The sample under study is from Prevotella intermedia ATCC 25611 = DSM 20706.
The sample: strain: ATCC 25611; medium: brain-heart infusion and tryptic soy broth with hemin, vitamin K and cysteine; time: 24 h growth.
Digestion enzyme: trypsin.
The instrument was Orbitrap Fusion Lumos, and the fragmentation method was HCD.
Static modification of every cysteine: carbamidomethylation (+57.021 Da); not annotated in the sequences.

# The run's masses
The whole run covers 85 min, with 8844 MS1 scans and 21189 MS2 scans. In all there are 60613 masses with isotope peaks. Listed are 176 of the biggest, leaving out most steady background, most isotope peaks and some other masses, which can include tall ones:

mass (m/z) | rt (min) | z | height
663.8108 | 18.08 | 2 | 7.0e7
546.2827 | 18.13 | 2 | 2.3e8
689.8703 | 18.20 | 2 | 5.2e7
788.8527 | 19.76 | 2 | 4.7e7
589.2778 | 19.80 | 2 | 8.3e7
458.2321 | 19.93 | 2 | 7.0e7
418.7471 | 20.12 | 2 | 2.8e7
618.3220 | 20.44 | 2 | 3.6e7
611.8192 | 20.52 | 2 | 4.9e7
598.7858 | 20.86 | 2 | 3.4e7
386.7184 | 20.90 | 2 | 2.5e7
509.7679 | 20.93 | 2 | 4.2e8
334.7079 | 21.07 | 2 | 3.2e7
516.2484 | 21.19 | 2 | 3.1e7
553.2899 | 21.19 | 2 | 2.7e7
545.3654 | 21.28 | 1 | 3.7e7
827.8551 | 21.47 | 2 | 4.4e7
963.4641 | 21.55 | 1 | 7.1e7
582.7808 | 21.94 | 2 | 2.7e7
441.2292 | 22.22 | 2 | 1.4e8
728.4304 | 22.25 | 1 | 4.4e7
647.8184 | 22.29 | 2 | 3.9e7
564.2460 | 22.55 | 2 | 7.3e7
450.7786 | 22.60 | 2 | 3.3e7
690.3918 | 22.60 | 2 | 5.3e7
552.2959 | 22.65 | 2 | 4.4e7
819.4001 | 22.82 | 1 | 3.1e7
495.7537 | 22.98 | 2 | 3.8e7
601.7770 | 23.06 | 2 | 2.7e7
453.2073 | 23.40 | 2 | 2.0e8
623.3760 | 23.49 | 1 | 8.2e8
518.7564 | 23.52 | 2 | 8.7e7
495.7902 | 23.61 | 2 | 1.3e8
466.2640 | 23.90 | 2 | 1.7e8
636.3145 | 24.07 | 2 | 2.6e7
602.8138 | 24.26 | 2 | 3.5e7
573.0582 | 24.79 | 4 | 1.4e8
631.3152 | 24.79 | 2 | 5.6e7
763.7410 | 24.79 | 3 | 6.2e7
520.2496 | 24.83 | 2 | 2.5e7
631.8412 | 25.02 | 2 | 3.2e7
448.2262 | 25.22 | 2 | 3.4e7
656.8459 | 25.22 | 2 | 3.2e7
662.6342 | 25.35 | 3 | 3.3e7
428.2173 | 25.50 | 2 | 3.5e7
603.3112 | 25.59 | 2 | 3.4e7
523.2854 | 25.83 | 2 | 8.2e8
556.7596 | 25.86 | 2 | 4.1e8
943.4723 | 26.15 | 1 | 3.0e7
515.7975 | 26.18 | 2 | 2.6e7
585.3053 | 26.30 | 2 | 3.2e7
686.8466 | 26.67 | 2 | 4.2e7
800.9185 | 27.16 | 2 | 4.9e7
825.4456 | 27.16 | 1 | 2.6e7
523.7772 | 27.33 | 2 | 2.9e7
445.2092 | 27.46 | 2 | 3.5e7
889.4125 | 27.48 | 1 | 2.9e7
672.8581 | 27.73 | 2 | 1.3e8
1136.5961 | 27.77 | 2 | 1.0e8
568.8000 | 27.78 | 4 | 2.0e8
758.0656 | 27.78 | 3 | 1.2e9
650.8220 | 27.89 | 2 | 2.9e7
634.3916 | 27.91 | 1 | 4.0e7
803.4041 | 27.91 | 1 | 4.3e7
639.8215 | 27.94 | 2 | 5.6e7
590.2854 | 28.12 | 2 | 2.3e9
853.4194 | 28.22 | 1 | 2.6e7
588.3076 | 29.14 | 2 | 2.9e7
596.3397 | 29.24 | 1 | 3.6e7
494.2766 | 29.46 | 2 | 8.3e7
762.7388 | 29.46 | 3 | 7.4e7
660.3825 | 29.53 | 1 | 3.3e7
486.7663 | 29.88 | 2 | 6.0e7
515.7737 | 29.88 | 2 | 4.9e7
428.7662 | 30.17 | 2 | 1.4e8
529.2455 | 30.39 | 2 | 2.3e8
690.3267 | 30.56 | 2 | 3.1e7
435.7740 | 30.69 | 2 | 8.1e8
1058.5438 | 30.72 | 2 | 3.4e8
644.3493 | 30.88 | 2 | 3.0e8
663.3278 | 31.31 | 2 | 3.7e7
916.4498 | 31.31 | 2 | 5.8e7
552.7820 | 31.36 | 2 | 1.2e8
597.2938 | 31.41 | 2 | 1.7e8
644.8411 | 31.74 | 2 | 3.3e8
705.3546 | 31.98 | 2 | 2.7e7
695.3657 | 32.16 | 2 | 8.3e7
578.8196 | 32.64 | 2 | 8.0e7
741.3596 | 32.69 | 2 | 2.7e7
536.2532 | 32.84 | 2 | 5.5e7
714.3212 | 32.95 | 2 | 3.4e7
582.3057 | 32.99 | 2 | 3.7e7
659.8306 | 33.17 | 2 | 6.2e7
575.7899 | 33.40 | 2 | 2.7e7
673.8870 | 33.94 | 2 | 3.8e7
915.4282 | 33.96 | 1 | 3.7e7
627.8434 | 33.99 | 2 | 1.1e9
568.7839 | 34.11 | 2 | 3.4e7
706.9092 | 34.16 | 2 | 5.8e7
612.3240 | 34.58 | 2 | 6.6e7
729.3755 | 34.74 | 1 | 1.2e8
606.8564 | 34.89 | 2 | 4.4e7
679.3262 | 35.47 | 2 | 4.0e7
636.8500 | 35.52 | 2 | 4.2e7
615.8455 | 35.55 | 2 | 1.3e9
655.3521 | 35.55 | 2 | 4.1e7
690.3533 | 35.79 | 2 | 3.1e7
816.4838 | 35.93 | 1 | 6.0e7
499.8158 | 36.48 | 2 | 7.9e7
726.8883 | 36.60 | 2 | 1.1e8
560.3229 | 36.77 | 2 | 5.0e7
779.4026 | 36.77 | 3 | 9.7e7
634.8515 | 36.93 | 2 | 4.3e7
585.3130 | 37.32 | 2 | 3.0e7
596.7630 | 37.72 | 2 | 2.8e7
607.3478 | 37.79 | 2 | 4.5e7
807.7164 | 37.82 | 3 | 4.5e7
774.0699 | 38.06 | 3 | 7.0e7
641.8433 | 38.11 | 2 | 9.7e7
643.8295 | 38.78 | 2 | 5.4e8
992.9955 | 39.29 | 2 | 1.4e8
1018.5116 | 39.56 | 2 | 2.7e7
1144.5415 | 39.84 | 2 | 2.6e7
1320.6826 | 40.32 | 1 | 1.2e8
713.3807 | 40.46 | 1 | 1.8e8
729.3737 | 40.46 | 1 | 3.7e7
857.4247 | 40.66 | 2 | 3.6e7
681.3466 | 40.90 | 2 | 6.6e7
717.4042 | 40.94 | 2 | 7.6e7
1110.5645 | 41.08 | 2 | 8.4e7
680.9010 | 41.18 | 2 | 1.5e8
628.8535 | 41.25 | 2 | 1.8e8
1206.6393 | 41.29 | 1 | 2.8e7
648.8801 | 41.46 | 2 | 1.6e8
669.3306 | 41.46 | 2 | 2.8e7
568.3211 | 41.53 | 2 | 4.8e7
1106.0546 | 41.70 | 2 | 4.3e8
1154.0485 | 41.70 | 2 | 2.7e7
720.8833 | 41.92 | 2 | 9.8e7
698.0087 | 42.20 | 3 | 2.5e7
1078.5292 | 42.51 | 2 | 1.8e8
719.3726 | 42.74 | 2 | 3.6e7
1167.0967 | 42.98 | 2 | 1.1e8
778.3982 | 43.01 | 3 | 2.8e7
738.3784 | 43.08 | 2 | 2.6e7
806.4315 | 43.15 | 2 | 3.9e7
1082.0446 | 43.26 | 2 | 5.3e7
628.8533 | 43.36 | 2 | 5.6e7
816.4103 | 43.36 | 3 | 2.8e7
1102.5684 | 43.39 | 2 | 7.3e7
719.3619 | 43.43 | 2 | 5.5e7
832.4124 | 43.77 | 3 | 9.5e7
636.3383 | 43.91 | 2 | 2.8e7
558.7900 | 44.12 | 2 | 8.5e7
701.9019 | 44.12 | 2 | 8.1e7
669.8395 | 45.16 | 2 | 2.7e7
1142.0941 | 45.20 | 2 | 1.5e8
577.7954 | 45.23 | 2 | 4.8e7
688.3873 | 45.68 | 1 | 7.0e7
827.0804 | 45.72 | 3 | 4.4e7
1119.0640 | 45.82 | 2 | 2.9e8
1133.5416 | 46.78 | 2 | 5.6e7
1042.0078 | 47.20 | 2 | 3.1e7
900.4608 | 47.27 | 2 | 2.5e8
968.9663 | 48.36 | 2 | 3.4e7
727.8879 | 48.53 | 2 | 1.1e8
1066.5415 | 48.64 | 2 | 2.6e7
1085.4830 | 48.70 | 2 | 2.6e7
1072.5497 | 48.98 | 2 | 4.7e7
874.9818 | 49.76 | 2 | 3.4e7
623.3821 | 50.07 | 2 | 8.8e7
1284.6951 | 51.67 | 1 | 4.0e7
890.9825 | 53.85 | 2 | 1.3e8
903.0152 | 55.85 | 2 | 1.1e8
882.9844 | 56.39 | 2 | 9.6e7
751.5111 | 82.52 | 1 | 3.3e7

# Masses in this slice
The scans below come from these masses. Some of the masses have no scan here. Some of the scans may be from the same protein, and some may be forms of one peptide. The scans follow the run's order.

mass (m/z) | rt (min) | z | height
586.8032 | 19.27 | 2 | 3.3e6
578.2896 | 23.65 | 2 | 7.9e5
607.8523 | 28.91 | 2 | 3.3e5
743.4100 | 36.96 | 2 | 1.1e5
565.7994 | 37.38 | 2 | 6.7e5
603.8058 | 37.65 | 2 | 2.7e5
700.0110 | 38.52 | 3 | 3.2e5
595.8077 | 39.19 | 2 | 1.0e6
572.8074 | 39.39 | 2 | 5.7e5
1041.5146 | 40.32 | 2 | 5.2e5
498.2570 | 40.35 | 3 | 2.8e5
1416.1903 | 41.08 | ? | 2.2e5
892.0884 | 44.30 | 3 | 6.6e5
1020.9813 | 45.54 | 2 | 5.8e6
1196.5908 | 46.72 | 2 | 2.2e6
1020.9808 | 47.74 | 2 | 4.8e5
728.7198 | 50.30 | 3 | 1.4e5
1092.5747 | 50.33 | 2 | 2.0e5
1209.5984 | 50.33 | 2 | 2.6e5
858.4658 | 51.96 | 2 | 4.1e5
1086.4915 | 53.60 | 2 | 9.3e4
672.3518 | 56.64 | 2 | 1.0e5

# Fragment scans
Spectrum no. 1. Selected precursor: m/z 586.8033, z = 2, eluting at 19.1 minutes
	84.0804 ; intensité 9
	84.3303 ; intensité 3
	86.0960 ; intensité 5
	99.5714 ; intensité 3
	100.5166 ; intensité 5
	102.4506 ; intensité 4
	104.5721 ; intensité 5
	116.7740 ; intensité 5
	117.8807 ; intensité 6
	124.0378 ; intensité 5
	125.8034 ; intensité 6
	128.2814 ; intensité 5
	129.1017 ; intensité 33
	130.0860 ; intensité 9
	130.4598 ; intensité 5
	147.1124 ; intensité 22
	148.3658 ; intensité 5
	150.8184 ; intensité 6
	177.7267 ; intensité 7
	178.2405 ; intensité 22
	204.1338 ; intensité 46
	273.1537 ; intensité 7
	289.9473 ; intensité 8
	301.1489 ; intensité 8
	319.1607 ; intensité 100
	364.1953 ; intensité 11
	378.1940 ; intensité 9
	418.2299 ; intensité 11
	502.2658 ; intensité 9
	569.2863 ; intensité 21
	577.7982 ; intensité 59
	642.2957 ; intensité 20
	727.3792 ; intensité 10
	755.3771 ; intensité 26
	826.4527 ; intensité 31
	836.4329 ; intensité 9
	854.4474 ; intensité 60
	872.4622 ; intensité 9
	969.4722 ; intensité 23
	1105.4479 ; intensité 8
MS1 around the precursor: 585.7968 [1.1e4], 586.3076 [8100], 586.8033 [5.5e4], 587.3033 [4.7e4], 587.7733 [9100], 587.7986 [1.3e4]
Fragment matches:
y1	147.11
y2	204.13
y3	319.16
y4	418.23
b5	642.30
b6	755.38
b6(2+)	378.19
b7	854.45
b8	969.47
y1-18	129.10
y1-17	130.09
y3-18	301.15
b7-18	836.43
a6	727.38
a7	826.45
precursor-18(2+)	577.80
imm(K-17)	84.08
imm(L/I)	86.10
Peptide call: QRENNLVDGK 0.99
Protein: T9SS C-terminal target domain-containing protein (PI172_0392, A0AAD1F6E1)

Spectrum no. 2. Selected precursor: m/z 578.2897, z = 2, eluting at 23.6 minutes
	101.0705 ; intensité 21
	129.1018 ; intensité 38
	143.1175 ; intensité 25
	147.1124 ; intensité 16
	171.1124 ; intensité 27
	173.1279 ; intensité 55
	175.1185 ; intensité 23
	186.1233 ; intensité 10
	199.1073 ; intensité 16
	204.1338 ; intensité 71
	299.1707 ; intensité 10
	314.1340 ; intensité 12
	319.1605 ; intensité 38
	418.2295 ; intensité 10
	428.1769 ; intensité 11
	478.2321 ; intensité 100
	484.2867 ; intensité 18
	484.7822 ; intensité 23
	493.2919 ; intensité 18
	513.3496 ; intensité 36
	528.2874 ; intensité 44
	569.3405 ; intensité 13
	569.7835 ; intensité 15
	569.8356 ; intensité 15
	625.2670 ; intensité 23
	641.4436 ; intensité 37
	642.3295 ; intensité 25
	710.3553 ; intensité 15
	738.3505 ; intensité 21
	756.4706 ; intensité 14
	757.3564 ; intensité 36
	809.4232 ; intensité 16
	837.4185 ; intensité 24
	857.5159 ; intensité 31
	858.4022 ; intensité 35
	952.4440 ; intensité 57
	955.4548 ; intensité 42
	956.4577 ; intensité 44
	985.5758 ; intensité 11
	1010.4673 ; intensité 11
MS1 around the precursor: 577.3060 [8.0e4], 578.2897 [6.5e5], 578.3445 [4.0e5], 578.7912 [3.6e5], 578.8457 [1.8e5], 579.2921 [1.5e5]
Against scan 1, this peptide measures about 17.03 Da lighter. The peaks in common include scan 1's y1, y2, y3 and y4. Moved by the same mass: scan 1's b5 to 625.27, b6 to 738.35, b7 to 837.42, b8 to 952.44.
Fragment matches:
y1	147.11
y2	204.13
y3	319.16
y4	418.23
b5	625.27
b6	738.35
b7	837.42
b8	952.44
y1-18	129.10
y2-18	186.12
a6	710.36
a7	809.42
imm(Q)	101.07
Peptide call: (pyro)-QRENNLVDGK 0.99
Protein: T9SS C-terminal target domain-containing protein (PI172_0392, A0AAD1F6E1)

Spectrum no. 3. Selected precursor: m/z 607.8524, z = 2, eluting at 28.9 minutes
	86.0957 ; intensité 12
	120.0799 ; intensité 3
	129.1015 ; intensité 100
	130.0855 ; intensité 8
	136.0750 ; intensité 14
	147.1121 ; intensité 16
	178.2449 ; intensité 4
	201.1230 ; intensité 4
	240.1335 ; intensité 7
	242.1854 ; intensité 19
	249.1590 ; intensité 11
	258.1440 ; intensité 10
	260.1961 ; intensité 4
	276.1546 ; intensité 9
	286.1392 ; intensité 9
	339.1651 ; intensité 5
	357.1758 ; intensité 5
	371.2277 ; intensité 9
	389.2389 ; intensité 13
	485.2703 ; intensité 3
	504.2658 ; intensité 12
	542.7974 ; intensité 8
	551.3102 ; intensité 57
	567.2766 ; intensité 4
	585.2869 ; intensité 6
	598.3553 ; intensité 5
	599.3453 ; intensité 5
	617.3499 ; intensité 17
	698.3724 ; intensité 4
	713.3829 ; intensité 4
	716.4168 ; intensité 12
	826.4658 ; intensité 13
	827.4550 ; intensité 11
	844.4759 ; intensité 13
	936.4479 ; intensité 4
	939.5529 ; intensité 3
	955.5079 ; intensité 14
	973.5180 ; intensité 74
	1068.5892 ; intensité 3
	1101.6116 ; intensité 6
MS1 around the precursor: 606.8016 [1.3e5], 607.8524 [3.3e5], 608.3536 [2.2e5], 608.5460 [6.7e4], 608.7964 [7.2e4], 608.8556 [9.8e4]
Fragment matches:
y1	147.11
y2	276.15
y3	389.24
y4	504.27
y5	617.35
y6	716.42
y7	844.48
y8	973.52
y9	1101.61
y9(2+)	551.31
b2	242.19
b3	371.23
b5	598.36
b7	826.47
b8	939.55
b9	1068.59
y1-18	129.10
y1-17	130.09
y2-18	258.14
y7-17	827.46
y8-18	955.51
y9-17(2+)	542.80
internal-EQV-18	339.17
internal-EQV	357.18
internal-KEQV	485.27
imm(L/I)	86.10
Peptide call: IKEQVLDIEK 0.99
Protein: T9SS C-terminal target domain-containing protein (PI172_0392, A0AAD1F6E1)

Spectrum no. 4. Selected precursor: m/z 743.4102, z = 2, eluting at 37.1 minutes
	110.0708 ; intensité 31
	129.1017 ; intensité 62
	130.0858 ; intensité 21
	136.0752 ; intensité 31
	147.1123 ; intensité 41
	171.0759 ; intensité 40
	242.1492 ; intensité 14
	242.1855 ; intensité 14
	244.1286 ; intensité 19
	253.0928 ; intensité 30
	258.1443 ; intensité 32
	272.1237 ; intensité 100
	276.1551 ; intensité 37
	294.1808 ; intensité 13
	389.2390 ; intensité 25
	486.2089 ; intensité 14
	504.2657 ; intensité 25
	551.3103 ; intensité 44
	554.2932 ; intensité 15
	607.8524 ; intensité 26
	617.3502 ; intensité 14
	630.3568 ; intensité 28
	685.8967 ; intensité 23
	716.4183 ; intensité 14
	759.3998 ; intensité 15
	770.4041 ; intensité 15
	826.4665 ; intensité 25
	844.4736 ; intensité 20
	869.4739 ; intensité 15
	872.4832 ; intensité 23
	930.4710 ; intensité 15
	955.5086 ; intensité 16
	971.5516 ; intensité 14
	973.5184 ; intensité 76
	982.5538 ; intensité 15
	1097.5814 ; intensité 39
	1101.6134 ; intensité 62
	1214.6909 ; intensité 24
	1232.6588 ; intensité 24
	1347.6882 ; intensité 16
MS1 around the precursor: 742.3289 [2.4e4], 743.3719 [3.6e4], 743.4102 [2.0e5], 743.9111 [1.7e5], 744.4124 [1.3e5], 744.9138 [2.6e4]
Compared with scan 3, the neutral mass is about 271.12 Da heavier. Shared peaks include scan 3's y3, y4, y5, y6, y7, y8, y9 and y9(2+). Moved by the same mass: that scan's b5 to 869.47 (b8 here), b7 to 1097.58 (b10 here).
Fragment matches:
y1	147.11
y2	276.16
y3	389.24
y4	504.27
y5	617.35
y6	716.42
y7	844.47
y8	973.52
y9	1101.61
y9(2+)	551.31
y10	1214.69
y10(2+)	607.85
y12(2+)	685.90
b3	272.12
b7	770.40
b8	869.47
b9	982.55
b10	1097.58
y1-18	129.10
y1-17	130.09
y2-18	258.14
y7-18	826.47
y8-18	955.51
a3	244.13
internal-IK	242.19
Peptide call: DGVIKEQVLDIEK 0.99
Protein: T9SS C-terminal target domain-containing protein (PI172_0392, A0AAD1F6E1)
Looks chimeric with: HDNFVLEPLSSAR/2 at m/z 742.88, with b2 253.09, y6 630.36, y7 759.40, y8 872.48, y9 971.55, y11 1232.66, y12 1347.69

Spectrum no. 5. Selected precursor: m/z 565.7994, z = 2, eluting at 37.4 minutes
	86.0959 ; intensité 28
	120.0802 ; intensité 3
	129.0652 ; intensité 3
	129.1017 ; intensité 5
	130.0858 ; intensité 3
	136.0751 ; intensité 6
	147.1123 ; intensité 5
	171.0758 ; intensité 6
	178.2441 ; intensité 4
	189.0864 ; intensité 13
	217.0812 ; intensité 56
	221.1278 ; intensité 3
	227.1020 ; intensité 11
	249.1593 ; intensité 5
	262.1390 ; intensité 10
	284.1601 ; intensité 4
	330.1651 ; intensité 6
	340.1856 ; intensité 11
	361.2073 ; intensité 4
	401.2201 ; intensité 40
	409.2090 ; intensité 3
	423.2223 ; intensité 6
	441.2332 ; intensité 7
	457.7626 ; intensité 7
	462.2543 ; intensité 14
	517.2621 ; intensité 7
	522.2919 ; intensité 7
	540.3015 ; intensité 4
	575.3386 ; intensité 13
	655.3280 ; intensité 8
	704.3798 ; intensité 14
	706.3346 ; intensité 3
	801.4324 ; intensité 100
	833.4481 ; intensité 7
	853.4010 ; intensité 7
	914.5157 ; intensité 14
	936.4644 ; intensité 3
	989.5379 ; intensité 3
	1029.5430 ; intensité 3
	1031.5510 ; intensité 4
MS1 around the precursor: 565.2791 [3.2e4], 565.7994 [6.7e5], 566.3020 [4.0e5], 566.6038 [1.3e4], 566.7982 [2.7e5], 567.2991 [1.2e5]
Fragment matches:
y1	147.11
y2	262.14
y3	361.21
y4	462.25
y5	575.34
y6	704.38
y7	801.43
y7(2+)	401.22
y8	914.52
y8(2+)	457.76
y9	1029.54
b2	217.08
b3	330.17
y1-18	129.10
y1-17	130.09
b4-18	409.21
a2	189.09
internal-PE	227.10
internal-LPE	340.19
internal-PEIT	441.23
internal-PEITV	540.30
internal-PEITVD	655.33
imm(L/I)	86.10
Peptide call: TDLPEITVDK 0.99
Protein: T9SS C-terminal target domain-containing protein (PI172_0392, A0AAD1F6E1)

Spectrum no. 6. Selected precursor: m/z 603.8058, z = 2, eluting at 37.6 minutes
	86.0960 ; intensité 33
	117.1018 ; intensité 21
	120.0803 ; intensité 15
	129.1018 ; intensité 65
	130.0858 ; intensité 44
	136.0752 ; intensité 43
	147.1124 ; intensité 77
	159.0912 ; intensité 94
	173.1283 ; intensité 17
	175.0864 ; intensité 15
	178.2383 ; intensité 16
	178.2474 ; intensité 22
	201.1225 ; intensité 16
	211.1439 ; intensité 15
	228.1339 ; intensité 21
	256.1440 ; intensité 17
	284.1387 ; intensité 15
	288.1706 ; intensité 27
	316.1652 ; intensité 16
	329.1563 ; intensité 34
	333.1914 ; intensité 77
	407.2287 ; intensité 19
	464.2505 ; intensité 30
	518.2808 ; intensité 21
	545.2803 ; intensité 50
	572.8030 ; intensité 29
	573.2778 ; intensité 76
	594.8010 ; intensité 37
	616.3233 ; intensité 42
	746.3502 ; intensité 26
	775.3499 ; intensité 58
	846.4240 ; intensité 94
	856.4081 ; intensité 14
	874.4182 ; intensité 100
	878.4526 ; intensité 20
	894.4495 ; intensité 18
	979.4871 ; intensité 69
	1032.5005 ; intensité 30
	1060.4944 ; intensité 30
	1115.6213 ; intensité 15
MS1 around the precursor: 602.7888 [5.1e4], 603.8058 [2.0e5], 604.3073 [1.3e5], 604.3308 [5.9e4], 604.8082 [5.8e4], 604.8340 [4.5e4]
Fragment matches:
y1	147.11
y2	333.19
y6	878.45
b3	329.16
b5	573.28
b6	775.35
b7	874.42
b8	1060.49
y1-18	129.10
y1-17	130.09
y2-17	316.17
y4-18	616.32
b7-18	856.41
a5	545.28
a7	846.42
a8	1032.50
precursor-18(2+)	594.80
imm(F)	120.08
imm(W)	159.09
Peptide call: GDRPFW(ox)VWK 0.75
Protein: T9SS C-terminal target domain-containing protein (PI172_0392, A0AAD1F6E1), if the peptide is right

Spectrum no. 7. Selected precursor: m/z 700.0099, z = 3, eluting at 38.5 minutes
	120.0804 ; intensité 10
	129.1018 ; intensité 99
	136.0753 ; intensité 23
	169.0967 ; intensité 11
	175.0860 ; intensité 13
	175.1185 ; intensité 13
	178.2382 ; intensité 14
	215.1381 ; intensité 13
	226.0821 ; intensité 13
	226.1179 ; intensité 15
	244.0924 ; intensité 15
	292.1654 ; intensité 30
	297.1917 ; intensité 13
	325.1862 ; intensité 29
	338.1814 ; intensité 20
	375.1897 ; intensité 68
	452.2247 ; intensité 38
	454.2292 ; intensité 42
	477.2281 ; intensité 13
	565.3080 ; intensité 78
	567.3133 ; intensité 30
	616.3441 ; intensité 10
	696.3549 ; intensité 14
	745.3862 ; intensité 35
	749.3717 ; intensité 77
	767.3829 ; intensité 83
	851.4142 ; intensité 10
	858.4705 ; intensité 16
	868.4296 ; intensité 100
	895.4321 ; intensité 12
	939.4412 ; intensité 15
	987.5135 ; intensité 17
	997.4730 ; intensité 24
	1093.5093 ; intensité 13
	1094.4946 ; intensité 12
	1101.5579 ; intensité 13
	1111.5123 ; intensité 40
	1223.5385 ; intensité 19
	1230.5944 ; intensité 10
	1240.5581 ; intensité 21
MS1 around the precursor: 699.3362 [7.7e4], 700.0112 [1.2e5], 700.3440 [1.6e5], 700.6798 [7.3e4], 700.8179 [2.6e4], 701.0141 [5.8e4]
Fragment matches:
y1	175.12
y2	338.18
y3	452.22
y4	565.31
y5	767.38
y6	868.43
y7	997.47
y8	1111.51
y9	1240.56
b2	292.17
b6	616.34
b7	745.39
b8	858.47
b9	987.51
b10	1101.56
b11	1230.59
y8-18	1093.51
y8-17	1094.49
y9-17	1223.54
internal-PA	169.10
internal-EN-18	226.08
internal-PAG	226.12
internal-EN	244.09
internal-KPA	297.19
internal-PAGV	325.19
internal-PAGVE	454.23
internal-PAGVEI	567.31
imm(Y)	136.08
Peptide call: YKPAGVEIENETW(ox)LNYR 0.90
Protein: T9SS C-terminal target domain-containing protein (PI172_0392, A0AAD1F6E1)

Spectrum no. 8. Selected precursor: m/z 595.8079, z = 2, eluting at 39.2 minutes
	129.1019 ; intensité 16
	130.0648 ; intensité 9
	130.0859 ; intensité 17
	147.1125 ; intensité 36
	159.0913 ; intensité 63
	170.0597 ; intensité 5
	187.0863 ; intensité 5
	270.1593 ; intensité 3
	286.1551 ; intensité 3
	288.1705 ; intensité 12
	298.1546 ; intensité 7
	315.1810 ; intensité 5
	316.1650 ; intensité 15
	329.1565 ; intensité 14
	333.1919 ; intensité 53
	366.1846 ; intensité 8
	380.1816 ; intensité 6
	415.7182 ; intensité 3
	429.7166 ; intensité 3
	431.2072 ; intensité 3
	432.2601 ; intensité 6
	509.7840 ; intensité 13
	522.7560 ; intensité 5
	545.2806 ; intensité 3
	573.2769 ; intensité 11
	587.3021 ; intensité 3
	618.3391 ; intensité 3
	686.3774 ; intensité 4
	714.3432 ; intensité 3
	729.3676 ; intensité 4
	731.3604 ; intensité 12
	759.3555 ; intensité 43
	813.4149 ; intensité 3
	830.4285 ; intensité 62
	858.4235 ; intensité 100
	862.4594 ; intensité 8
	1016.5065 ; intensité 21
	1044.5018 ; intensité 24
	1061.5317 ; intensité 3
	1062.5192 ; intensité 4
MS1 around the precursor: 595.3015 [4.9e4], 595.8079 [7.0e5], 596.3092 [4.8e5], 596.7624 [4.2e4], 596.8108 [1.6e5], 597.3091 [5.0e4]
Fragment matches:
y1	147.11
y2	333.19
y3	432.26
y4	618.34
y6	862.46
y7(2+)	509.78
b3	329.16
b5	573.28
b6	759.36
b6(2+)	380.18
b7	858.42
b7(2+)	429.72
b8	1044.50
b8(2+)	522.76
y1-18	129.10
y1-17	130.09
y2-18	315.18
y2-17	316.17
a5	545.28
a6	731.36
a7	830.43
a8	1016.51
internal-WV	286.16
internal-PFW	431.21
imm(W)	159.09
Peptide call: GDRPFWVWK 0.99
Protein: T9SS C-terminal target domain-containing protein (PI172_0392, A0AAD1F6E1)

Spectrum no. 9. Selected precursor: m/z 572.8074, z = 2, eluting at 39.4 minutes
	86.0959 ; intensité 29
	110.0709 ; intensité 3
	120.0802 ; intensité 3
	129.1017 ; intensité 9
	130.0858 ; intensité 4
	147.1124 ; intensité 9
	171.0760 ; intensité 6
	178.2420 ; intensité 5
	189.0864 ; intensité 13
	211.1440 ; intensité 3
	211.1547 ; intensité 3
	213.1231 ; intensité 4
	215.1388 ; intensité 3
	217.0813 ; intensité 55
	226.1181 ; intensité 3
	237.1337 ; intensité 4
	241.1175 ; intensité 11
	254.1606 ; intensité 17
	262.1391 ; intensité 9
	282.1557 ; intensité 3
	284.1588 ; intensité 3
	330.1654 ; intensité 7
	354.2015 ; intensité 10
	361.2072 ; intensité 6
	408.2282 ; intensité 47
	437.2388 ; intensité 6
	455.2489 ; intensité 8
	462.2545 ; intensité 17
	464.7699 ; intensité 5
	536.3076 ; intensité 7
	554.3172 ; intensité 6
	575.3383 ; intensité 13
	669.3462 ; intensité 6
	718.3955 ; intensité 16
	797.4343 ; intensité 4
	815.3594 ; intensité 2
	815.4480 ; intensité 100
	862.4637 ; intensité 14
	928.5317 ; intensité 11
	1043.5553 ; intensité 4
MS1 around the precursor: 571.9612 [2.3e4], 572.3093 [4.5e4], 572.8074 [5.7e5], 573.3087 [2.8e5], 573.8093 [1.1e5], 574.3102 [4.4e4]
Compared with scan 5, the neutral mass is about 14.02 Da heavier. Shared peaks include scan 5's b2, b3, y1, y2, y3, y4 and y5. Shifted by that mass, divided by the ion's charge: scan 5's y6 to 718.40, y7 to 815.45, y7(2+) to 408.23, y8 to 928.53, y8(2+) to 464.77.
Fragment matches:
y1	147.11
y2	262.14
y3	361.21
y4	462.25
y5	575.34
y6	718.40
y7	815.45
y7(2+)	408.23
y8	928.53
y8(2+)	464.77
y9	1043.56
b2	217.08
b3	330.17
y1-18	129.10
y1-17	130.09
y7-18	797.43
a2	189.09
internal-LP	211.14
internal-PE(me)-28	213.12
internal-IT	215.14
internal-PE(me)	241.12
internal-LPE(me)	354.20
internal-PE(me)IT	455.25
internal-PE(me)ITV	554.32
internal-PE(me)ITVD	669.35
imm(L/I)	86.10
Peptide call: TDLPE(me)ITVDK 0.90
Protein: T9SS C-terminal target domain-containing protein (PI172_0392, A0AAD1F6E1)

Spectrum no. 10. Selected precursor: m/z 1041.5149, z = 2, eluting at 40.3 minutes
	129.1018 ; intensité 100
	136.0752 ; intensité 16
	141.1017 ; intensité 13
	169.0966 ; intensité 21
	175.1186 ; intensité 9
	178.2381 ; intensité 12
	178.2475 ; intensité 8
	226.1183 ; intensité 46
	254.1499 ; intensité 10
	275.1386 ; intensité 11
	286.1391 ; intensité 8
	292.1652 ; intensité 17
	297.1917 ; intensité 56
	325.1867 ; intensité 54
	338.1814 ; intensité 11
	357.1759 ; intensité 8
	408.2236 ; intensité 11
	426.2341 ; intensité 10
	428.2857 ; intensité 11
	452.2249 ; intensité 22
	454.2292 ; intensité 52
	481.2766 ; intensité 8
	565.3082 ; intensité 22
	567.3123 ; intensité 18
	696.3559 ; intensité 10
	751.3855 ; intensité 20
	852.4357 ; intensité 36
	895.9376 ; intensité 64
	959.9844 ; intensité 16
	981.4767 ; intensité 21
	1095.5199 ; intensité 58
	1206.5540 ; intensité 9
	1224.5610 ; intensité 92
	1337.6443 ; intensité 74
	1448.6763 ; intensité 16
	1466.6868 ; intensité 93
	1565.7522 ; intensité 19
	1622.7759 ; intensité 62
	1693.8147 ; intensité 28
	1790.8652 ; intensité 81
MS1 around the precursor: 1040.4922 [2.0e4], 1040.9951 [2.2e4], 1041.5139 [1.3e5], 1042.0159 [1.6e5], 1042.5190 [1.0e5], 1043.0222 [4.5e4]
Compared with scan 7, this peptide measures about 15.99 Da lighter. Recurring here: scan 7's b2, y1, y2, y3 and y4. Shifted by that mass: that scan's y5 to 751.39, y6 to 852.44, y7 to 981.48, y8 to 1095.52, y9 to 1224.56.
Fragment matches:
y1	175.12
y2	338.18
y3	452.22
y4	565.31
y5	751.39
y6	852.44
y7	981.48
y8	1095.52
y9	1224.56
y10	1337.64
y11	1466.69
y12	1565.75
y13	1622.78
y14	1693.81
y15	1790.87
y15(2+)	895.94
y16(2+)	959.98
b2	292.17
y9-18	1206.55
y11-18	1448.68
b2-17	275.14
internal-PA-28	141.10
internal-PA	169.10
internal-PAG	226.12
internal-GVE	286.14
internal-KPA	297.19
internal-PAGV	325.19
internal-IEN	357.18
internal-PAGVE	454.23
internal-PAGVEI	567.31
imm(Y)	136.08
Peptide call: YKPAGVEIENETWLNYR 0.99
Protein: T9SS C-terminal target domain-containing protein (PI172_0392, A0AAD1F6E1)

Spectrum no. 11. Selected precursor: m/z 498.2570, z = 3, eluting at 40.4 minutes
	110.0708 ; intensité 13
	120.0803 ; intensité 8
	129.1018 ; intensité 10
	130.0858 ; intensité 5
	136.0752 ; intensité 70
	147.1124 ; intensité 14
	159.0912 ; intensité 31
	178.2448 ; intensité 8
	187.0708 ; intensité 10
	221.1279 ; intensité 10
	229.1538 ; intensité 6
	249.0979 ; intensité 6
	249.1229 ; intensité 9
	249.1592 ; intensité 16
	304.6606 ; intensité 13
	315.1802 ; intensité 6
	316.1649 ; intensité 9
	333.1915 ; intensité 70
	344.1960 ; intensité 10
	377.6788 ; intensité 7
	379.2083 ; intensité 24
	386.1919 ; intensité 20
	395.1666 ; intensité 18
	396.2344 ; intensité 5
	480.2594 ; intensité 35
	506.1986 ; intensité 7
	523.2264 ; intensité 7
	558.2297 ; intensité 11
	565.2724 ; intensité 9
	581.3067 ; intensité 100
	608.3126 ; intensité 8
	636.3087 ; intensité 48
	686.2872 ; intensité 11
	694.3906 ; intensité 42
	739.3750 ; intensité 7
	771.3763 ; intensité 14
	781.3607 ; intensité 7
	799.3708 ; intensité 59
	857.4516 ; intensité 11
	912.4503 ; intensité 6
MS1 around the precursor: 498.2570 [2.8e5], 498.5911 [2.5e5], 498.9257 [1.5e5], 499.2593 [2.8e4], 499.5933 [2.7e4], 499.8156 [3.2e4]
Fragment matches:
y1	147.11
y2	333.19
y3	480.26
y4	581.31
y5	694.39
y6	857.45
b3	379.21
b5	565.27
b6	636.31
b7	799.37
b8	912.45
y1-18	129.10
y1-17	130.09
y2-18	315.18
y2-17	316.16
b7-18	781.36
a6	608.31
a7	771.38
internal-EG	187.07
internal-TF-28	221.13
internal-TF	249.12
internal-QHE	395.17
imm(H)	110.07
imm(F)	120.08
imm(Y)	136.08
imm(W)	159.09
Peptide call: IQHEGAYITFWK 0.99
Protein: T9SS C-terminal target domain-containing protein (PI172_0392, A0AAD1F6E1)

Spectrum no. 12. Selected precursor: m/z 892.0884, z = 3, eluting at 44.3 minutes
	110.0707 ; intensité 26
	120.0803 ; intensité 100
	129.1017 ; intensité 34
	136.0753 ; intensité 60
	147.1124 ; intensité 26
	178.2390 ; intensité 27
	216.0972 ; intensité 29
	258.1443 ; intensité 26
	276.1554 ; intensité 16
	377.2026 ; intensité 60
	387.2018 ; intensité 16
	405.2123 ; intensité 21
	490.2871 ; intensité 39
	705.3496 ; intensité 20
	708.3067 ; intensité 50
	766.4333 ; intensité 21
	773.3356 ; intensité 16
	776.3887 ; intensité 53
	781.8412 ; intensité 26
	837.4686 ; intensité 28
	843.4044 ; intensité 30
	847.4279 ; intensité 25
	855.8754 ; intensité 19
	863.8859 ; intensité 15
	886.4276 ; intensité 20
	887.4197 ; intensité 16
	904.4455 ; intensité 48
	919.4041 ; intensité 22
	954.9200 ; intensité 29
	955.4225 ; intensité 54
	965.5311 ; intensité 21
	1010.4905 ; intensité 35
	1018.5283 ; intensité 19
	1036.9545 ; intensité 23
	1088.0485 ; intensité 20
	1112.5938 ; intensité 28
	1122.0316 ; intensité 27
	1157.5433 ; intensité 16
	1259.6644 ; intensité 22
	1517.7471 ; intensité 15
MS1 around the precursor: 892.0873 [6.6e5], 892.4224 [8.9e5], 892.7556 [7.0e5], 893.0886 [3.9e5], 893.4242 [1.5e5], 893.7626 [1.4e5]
Fragment matches:
y1	147.11
y2	276.16
y3	377.20
y4	490.29
y6	766.43
y7	837.47
y8	965.53
y9	1112.59
y10	1259.66
y12	1517.75
b12(2+)	708.31
b13(2+)	781.84
b15(2+)	919.40
b16(2+)	954.92
y1-18	129.10
y2-18	258.14
imm(H)	110.07
imm(F)	120.08
imm(Y)	136.08
b16(2+)+i	955.42
Peptide call: FN(deam)GLSKDEQHEEFFQAYIITEK 0.60; or FNGLSKDEQ(deam)HEEFFQAYIITEK 0.15
Protein: T9SS C-terminal target domain-containing protein (PI172_0392, A0AAD1F6E1), if the peptide is right

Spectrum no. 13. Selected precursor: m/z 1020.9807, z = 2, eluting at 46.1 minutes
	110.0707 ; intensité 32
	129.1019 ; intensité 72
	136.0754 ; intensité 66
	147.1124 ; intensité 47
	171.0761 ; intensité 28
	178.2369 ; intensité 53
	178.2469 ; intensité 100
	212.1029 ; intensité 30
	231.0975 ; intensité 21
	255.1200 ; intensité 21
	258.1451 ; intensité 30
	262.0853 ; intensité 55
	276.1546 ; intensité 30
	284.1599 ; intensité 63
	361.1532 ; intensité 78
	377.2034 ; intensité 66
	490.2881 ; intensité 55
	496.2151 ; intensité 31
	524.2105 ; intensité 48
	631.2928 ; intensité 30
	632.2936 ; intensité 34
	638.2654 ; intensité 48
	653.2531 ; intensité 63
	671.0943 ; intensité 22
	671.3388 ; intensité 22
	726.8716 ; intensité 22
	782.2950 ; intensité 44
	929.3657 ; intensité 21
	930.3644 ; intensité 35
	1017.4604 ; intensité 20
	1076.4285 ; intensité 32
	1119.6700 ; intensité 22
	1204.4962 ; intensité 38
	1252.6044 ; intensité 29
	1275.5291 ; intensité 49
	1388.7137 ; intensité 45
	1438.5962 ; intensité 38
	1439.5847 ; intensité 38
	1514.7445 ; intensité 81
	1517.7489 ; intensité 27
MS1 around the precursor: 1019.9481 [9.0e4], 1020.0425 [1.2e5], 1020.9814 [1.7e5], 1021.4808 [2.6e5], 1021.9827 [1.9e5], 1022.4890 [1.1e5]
Fragment matches: no ion series assigned
Peptide call: none found

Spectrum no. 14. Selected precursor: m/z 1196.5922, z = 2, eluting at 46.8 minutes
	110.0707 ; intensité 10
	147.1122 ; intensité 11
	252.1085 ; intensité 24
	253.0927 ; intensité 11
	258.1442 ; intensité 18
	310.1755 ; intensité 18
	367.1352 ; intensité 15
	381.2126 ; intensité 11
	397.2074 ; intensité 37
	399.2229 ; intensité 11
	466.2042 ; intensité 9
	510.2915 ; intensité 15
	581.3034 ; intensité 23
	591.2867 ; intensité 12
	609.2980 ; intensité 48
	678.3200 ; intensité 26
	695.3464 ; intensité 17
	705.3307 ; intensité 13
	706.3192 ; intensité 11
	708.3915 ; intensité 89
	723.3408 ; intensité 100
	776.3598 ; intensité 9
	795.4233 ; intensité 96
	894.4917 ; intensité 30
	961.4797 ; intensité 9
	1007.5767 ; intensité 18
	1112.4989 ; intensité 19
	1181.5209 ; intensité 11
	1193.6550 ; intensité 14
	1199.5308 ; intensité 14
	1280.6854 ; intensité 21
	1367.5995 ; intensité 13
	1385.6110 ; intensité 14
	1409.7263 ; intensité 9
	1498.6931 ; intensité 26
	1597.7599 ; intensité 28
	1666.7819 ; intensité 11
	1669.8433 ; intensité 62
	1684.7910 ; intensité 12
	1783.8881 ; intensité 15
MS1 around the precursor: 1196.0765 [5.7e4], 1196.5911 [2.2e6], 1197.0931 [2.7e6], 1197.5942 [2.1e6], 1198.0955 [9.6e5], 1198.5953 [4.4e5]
Fragment matches:
y1	147.11
y2	310.18
y3	397.21
y4	510.29
y6	708.39
y7	795.42
y8	894.49
y9	1007.58
y10	1193.66
y11	1280.69
y12	1409.73
y14	1669.84
y15	1783.89
b3	258.14
b6	609.30
b7	723.34
b10	1112.50
b11	1199.53
b12	1385.61
b13	1498.69
b14	1597.76
b15	1684.79
b6-18	591.29
b7-18	705.33
b7-17	706.32
b11-18	1181.52
b12-18	1367.60
b15-18	1666.78
a6	581.30
a7	695.35
internal-HN	252.11
internal-DH	253.09
internal-DHN	367.14
internal-SPTL	399.22
internal-VDHN	466.20
internal-PYESWL	776.36
imm(H)	110.07
Peptide call: TGVVDHNPYESWLVSPTLSYK 0.99
Protein: T9SS C-terminal target domain-containing protein (PI172_0392, A0AAD1F6E1)

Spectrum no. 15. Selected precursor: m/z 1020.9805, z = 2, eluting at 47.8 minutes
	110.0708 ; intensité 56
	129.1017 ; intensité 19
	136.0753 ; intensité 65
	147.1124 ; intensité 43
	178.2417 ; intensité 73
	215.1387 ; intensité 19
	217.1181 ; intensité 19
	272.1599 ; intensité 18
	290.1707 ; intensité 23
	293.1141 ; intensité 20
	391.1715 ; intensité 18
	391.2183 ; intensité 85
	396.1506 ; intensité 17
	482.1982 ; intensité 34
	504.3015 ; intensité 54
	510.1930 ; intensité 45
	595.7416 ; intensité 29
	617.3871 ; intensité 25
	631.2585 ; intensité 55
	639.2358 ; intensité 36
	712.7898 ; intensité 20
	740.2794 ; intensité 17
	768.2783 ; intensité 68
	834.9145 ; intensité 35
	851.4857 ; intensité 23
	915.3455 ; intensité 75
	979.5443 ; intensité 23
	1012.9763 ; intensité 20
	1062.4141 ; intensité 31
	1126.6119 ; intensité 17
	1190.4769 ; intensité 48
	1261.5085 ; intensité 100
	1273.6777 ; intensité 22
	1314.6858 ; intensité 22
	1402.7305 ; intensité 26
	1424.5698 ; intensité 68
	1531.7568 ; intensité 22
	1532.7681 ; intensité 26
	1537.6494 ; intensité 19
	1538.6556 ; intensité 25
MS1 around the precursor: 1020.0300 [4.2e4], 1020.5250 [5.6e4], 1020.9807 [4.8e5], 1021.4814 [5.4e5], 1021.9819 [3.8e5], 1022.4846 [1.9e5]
Fragment matches:
y1	147.11
y2	290.17
y3	391.22
y4	504.30
y5	617.39
y7	851.49
y8	979.54
y9	1126.61
y10	1273.68
y11	1402.73
y12	1531.76
y13(2+)	834.91
b4	510.19
b5	639.24
b6	768.28
b7	915.35
b8	1062.41
b9	1190.48
b9(2+)	595.74
b10	1261.51
b10(2+)	631.26
b11	1424.57
b11(2+)	712.79
b12	1537.65
y1-18	129.10
y2-18	272.16
a4	482.20
a6	740.28
internal-IT	215.14
internal-HEE	396.15
imm(H)	110.07
imm(Y)	136.08
y12+i	1532.77
b12+i	1538.66
Peptide call: DEQHEEFFQAYIITE(me)K 0.90
Protein: T9SS C-terminal target domain-containing protein (PI172_0392, A0AAD1F6E1)

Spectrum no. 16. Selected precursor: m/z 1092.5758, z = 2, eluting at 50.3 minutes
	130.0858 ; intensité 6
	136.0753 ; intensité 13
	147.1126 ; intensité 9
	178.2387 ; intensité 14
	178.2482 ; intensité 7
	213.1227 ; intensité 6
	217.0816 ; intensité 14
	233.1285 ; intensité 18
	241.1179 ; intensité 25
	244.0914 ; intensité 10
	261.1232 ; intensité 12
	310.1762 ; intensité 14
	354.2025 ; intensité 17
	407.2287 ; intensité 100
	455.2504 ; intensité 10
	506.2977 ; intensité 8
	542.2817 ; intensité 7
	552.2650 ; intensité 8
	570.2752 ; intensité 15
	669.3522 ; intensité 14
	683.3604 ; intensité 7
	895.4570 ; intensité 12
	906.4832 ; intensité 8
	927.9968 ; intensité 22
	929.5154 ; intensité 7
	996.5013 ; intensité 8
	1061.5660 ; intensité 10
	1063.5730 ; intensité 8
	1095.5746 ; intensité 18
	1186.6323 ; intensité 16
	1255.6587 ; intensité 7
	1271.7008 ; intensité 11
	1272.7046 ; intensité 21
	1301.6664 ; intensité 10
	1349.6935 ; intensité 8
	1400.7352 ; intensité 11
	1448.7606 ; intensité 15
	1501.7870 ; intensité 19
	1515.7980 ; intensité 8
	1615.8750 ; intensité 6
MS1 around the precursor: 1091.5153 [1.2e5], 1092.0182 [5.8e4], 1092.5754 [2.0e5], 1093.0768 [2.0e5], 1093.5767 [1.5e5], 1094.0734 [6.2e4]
Relative to scan 9, this peptide measures about 1039.54 Da heavier. Shared peaks include scan 9's b2 and y1. Shifted by that mass, divided by the ion's charge: scan 9's y2 to 1301.67 (y10 here), y3 to 1400.74 (y11 here), y4 to 1501.79 (y12 here), y7(2+) to 928.00 (y15(2+) here).
Fragment matches:
y1	147.11
y2	310.18
y3	407.23
y4	506.30
y5	669.35
y7	929.52
y9	1186.63
y10	1301.67
y11	1400.74
y12	1501.79
y15(2+)	928.00
b2	217.08
b5	570.28
b6	683.36
b11	1255.66
b13	1515.80
y1-17	130.09
b5-18	552.27
a5	542.28
internal-PE(me)-28	213.12
internal-PY-28	233.13
internal-PE(me)	241.12
internal-PY	261.12
internal-LPE(me)	354.20
internal-PE(me)IT	455.25
imm(Y)	136.08
Peptide call: TDLPE(me)ITVDKD(me)FLYVPYK 0.70; or TDLPE(me)ITVDK(me)DFLYVPYK 0.10; or TDLPE(me)ITVD(me)KDFLYVPYK 0.05
Protein: T9SS C-terminal target domain-containing protein (PI172_0392, A0AAD1F6E1)

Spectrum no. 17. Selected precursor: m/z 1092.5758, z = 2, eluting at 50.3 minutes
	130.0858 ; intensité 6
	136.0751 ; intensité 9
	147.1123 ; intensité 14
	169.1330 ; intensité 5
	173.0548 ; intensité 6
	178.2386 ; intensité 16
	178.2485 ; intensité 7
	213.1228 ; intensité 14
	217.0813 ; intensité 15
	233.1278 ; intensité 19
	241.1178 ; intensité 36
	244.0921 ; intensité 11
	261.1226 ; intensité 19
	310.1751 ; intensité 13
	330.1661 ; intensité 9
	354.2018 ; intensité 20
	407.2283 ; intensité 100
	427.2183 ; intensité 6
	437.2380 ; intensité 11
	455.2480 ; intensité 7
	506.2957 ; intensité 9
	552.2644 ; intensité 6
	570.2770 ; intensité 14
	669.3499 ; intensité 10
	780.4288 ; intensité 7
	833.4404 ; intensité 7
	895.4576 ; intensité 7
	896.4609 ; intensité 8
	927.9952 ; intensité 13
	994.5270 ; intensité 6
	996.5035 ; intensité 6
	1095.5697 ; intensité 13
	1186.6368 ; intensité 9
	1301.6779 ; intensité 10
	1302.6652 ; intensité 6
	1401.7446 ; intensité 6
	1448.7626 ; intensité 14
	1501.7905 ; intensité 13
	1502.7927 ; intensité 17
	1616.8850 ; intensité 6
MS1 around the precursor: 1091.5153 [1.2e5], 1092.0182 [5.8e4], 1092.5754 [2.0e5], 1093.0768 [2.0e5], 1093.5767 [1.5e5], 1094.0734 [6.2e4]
Relative to scan 9, the neutral mass is about 1039.54 Da heavier. The peaks in common include scan 9's b2, b3 and y1. Moved by the same mass, divided by the ion's charge: scan 9's y2 to 1301.68 (y10 here), y4 to 1501.79 (y12 here), y7(2+) to 928.00 (y15(2+) here).
Fragment matches:
y1	147.11
y2	310.18
y3	407.23
y4	506.30
y9	1186.64
y10	1301.68
y12	1501.79
y15(2+)	928.00
b2	217.08
b3	330.17
b4	427.22
b5	570.28
y1-17	130.09
b5-18	552.26
internal-PE(me)-28	213.12
internal-PY-28	233.13
internal-PE(me)	241.12
internal-PY	261.12
internal-LPE(me)	354.20
internal-PE(me)IT	455.25
imm(Y)	136.08
y12+i	1502.79
Peptide call: TDLPE(me)ITVDKD(me)FLYVPYK 0.70; or TDLPE(me)ITVDK(me)DFLYVPYK 0.10; or TDLPE(me)ITVD(me)KDFLYVPYK 0.05
Protein: T9SS C-terminal target domain-containing protein (PI172_0392, A0AAD1F6E1)

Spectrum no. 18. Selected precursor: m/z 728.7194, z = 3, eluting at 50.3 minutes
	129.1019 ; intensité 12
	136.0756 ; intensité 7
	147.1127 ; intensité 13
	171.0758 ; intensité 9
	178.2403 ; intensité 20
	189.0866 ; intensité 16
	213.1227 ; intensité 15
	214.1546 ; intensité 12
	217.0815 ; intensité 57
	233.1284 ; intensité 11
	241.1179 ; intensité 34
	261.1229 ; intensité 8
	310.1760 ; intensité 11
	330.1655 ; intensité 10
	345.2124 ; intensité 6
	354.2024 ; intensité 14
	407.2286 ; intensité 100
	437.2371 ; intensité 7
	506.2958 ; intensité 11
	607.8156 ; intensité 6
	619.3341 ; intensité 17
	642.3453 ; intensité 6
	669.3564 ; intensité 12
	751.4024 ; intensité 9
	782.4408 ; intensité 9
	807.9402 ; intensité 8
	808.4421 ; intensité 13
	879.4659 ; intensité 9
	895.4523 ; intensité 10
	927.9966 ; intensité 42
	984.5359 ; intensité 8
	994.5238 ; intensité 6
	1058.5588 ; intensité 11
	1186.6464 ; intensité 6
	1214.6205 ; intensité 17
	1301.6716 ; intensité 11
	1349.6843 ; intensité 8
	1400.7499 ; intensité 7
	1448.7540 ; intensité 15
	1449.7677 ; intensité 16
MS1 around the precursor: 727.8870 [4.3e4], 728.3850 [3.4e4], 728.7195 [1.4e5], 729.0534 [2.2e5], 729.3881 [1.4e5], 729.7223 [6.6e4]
Fragment matches: no ion series assigned
Peptide call: no peptide assigned

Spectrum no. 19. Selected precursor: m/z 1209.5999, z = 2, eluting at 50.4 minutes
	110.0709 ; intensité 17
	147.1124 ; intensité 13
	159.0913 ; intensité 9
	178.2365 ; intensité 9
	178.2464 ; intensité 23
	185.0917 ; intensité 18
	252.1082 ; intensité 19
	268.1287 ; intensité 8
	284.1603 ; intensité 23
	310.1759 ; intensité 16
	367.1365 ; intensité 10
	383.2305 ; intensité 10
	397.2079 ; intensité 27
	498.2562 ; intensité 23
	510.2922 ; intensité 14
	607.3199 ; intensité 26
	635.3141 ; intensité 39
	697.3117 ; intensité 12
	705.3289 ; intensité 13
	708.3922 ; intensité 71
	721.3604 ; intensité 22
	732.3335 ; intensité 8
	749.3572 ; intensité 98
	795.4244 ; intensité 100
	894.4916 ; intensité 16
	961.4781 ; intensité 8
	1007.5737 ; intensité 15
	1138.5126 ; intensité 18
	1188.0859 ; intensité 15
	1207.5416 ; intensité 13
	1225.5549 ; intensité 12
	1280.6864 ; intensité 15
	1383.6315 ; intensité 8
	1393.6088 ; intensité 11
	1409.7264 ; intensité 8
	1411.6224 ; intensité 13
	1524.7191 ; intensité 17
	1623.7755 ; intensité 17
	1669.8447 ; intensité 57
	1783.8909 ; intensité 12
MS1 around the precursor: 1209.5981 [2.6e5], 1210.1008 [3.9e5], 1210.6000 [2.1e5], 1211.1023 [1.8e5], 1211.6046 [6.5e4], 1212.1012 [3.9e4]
Against scan 14, this peptide measures about 26.02 Da heavier. Shared peaks include scan 14's y6, y7, y8, y9, y11, y12, y14 and y15. Moved by the same mass: scan 14's b3 to 284.16, b6 to 635.31, b7 to 749.36, b10 to 1138.51, b11 to 1225.55.
Fragment matches:
y1	147.11
y2	310.18
y3	397.21
y4	510.29
y6	708.39
y7	795.42
y8	894.49
y9	1007.57
y11	1280.69
y12	1409.73
y14	1669.84
y15	1783.89
b2	185.09
b3	284.16
b4	383.23
b5	498.26
b6	635.31
b7	749.36
b10	1138.51
b11	1225.55
b12	1411.62
b13	1524.72
b14	1623.78
b7-17	732.33
b11-18	1207.54
b12-18	1393.61
b12-18(2+)	697.31
a6	607.32
a7	721.36
a12	1383.63
internal-HN	252.11
internal-DHN	367.14
imm(H)	110.07
imm(W)	159.09
Peptide call: (+26)-TGVVDHNPYESWLVSPTLSYK 0.75
Protein: T9SS C-terminal target domain-containing protein (PI172_0392, A0AAD1F6E1), if the peptide is right

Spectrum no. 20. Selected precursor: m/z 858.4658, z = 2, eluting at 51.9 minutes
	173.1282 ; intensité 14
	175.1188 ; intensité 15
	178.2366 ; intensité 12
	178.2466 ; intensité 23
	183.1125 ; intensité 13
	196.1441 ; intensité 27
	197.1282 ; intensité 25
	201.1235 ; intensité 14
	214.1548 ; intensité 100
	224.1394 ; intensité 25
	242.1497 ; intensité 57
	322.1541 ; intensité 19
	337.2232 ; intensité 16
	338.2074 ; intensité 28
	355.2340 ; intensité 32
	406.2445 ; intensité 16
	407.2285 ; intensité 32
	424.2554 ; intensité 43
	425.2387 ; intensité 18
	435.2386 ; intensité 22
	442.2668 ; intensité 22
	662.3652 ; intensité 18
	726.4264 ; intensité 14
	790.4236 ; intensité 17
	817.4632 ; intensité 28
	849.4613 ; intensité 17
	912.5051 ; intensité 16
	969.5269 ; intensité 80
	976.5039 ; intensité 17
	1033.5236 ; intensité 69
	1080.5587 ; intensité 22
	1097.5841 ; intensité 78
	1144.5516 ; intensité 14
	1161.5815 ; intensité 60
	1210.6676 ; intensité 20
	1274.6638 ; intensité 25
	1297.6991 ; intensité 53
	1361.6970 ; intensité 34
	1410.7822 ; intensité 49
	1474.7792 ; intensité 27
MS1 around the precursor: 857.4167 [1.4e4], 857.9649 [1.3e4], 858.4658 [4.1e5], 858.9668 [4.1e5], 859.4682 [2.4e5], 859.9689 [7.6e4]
Fragment matches:
y1	175.12
y2	322.15
y3	435.24
y5	662.37
y6	790.42
y7	976.50
y8	1033.52
y9	1161.58
y10	1274.66
y11	1361.70
y12	1474.78
b2	242.15
b3	355.23
b4	442.27
y6-64	726.43
y7-64	912.51
y8-64	969.53
y9-64	1097.58
y9-17	1144.55
y10-64	1210.67
y11-64	1297.70
y12-64	1410.78
b2-18	224.14
b3-18	337.22
b3-17	338.21
b4-18	424.26
b4-17	425.24
a2	214.15
precursor-18(2+)	849.46
internal-LS-28	173.13
internal-LS-18	183.11
internal-LS	201.12
Peptide call: QILSIQGWQNLIM(ox)R 0.99
Protein: T9SS C-terminal target domain-containing protein (PI172_0392, A0AAD1F6E1)

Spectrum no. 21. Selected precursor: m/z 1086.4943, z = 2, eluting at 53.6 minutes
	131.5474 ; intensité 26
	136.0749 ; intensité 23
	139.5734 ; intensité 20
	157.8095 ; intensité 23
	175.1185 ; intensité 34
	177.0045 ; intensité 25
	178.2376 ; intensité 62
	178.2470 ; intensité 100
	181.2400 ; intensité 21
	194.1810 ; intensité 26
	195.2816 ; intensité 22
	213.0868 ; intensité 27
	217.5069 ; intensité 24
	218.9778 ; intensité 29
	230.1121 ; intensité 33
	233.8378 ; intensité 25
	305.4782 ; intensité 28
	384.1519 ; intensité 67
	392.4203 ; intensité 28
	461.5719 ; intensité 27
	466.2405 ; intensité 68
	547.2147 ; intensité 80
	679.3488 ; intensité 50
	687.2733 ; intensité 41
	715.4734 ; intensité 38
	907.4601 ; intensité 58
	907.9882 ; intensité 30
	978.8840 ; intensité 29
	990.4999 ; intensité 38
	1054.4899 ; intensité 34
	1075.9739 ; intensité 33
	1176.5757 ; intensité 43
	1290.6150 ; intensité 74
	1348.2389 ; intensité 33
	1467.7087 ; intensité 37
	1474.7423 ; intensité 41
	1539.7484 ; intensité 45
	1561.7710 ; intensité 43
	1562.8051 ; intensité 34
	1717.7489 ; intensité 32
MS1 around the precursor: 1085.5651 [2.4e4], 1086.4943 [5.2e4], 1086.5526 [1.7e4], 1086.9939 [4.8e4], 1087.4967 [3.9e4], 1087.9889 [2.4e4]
Fragment matches:
y1	175.12
y4	466.24
y6	679.35
y8	907.46
y9	1054.49
y12	1467.71
b2	213.09
b4	384.15
b5	547.21
y9-64	990.50
y10-64	1176.58
y11-64	1290.62
y13-64	1474.74
y14-64	1561.77
b7-18	687.27
imm(Y)	136.07
Peptide call: (+26)-EGGNYSALNWM(ox)IDNVSFGR 0.90
Protein: T9SS C-terminal target domain-containing protein (PI172_0392, A0AAD1F6E1)

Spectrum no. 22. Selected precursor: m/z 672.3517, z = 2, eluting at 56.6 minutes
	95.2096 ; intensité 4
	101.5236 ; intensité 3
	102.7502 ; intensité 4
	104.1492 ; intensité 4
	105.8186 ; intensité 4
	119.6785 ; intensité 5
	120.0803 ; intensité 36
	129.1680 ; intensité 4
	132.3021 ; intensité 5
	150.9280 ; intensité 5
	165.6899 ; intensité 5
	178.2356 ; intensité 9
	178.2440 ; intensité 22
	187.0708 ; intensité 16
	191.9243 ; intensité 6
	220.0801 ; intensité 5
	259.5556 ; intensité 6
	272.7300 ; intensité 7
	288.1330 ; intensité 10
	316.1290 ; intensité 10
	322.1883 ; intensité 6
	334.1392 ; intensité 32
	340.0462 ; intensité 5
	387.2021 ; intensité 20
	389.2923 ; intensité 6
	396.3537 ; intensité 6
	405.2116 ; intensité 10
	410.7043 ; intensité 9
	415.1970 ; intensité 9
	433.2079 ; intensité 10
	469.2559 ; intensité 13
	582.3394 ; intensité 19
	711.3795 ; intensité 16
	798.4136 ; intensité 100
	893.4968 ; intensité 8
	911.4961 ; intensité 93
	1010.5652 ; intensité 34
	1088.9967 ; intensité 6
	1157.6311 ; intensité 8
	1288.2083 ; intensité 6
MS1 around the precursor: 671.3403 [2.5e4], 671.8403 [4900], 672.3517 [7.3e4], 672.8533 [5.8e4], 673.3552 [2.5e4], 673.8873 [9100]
Fragment matches:
y2	322.19
y3	469.26
y4	582.34
y5	711.38
y6	798.41
y7	911.50
y8	1010.57
y9	1157.63
b2	187.07
b3	334.14
b4	433.21
b3-18	316.13
b4-18	415.20
a4	405.21
imm(F)	120.08
Peptide call: EGFVISEIFFR 0.99
Protein: DUF4876 domain-containing protein (CUC04_01075, A0A2G9IEX5)

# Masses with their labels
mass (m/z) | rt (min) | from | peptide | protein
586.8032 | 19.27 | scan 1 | QRENNLVDGK | T9SS C-terminal target domain-containing protein (A0AAD1F6E1)
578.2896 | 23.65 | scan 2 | (pyro)-QRENNLVDGK | T9SS C-terminal target domain-containing protein (A0AAD1F6E1)
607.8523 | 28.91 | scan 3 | IKEQVLDIEK | T9SS C-terminal target domain-containing protein (A0AAD1F6E1)
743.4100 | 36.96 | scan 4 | DGVIKEQVLDIEK | T9SS C-terminal target domain-containing protein (A0AAD1F6E1)
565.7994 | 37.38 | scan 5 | TDLPEITVDK | T9SS C-terminal target domain-containing protein (A0AAD1F6E1)
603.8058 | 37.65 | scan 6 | GDRPFW(ox)VWK (uncertain) | T9SS C-terminal target domain-containing protein (A0AAD1F6E1), if the peptide is right
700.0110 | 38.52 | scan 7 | YKPAGVEIENETW(ox)LNYR | T9SS C-terminal target domain-containing protein (A0AAD1F6E1)
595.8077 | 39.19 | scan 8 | GDRPFWVWK | T9SS C-terminal target domain-containing protein (A0AAD1F6E1)
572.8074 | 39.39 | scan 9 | TDLPE(me)ITVDK | T9SS C-terminal target domain-containing protein (A0AAD1F6E1)
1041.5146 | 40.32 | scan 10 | YKPAGVEIENETWLNYR | T9SS C-terminal target domain-containing protein (A0AAD1F6E1)
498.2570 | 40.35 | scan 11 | IQHEGAYITFWK | T9SS C-terminal target domain-containing protein (A0AAD1F6E1)
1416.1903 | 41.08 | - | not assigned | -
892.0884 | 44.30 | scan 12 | FN(deam)GLSKDEQHEEFFQAYIITEK (uncertain) | T9SS C-terminal target domain-containing protein (A0AAD1F6E1), if the peptide is right
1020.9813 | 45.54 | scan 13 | not assigned | -
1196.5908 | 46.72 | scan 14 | TGVVDHNPYESWLVSPTLSYK | T9SS C-terminal target domain-containing protein (A0AAD1F6E1)
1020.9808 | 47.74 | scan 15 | DEQHEEFFQAYIITE(me)K | T9SS C-terminal target domain-containing protein (A0AAD1F6E1)
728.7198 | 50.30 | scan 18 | not assigned | -
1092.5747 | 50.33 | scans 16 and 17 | TDLPE(me)ITVDKD(me)FLYVPYK (site uncertain) | T9SS C-terminal target domain-containing protein (A0AAD1F6E1)
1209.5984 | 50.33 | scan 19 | (+26)-TGVVDHNPYESWLVSPTLSYK (uncertain) | T9SS C-terminal target domain-containing protein (A0AAD1F6E1), if the peptide is right
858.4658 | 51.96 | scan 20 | QILSIQGWQNLIM(ox)R | T9SS C-terminal target domain-containing protein (A0AAD1F6E1)
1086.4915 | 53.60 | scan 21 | (+26)-EGGNYSALNWM(ox)IDNVSFGR | T9SS C-terminal target domain-containing protein (A0AAD1F6E1)
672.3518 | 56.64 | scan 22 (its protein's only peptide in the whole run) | EGFVISEIFFR | DUF4876 domain-containing protein (A0A2G9IEX5) (rests on one peptide)

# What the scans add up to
- Scans 1, 2, 3, 4, 5, 7, 8, 9, 10, 11, 14, 15, 16, 17, 20 and 21: 12 peptides of T9SS C-terminal target domain-containing protein (PI172_0392, A0AAD1F6E1). These scans cover residues 883-948, 967-1012 and 1037-1073 of its 1235 residues. Scans 6, 12 and 19 may belong here too.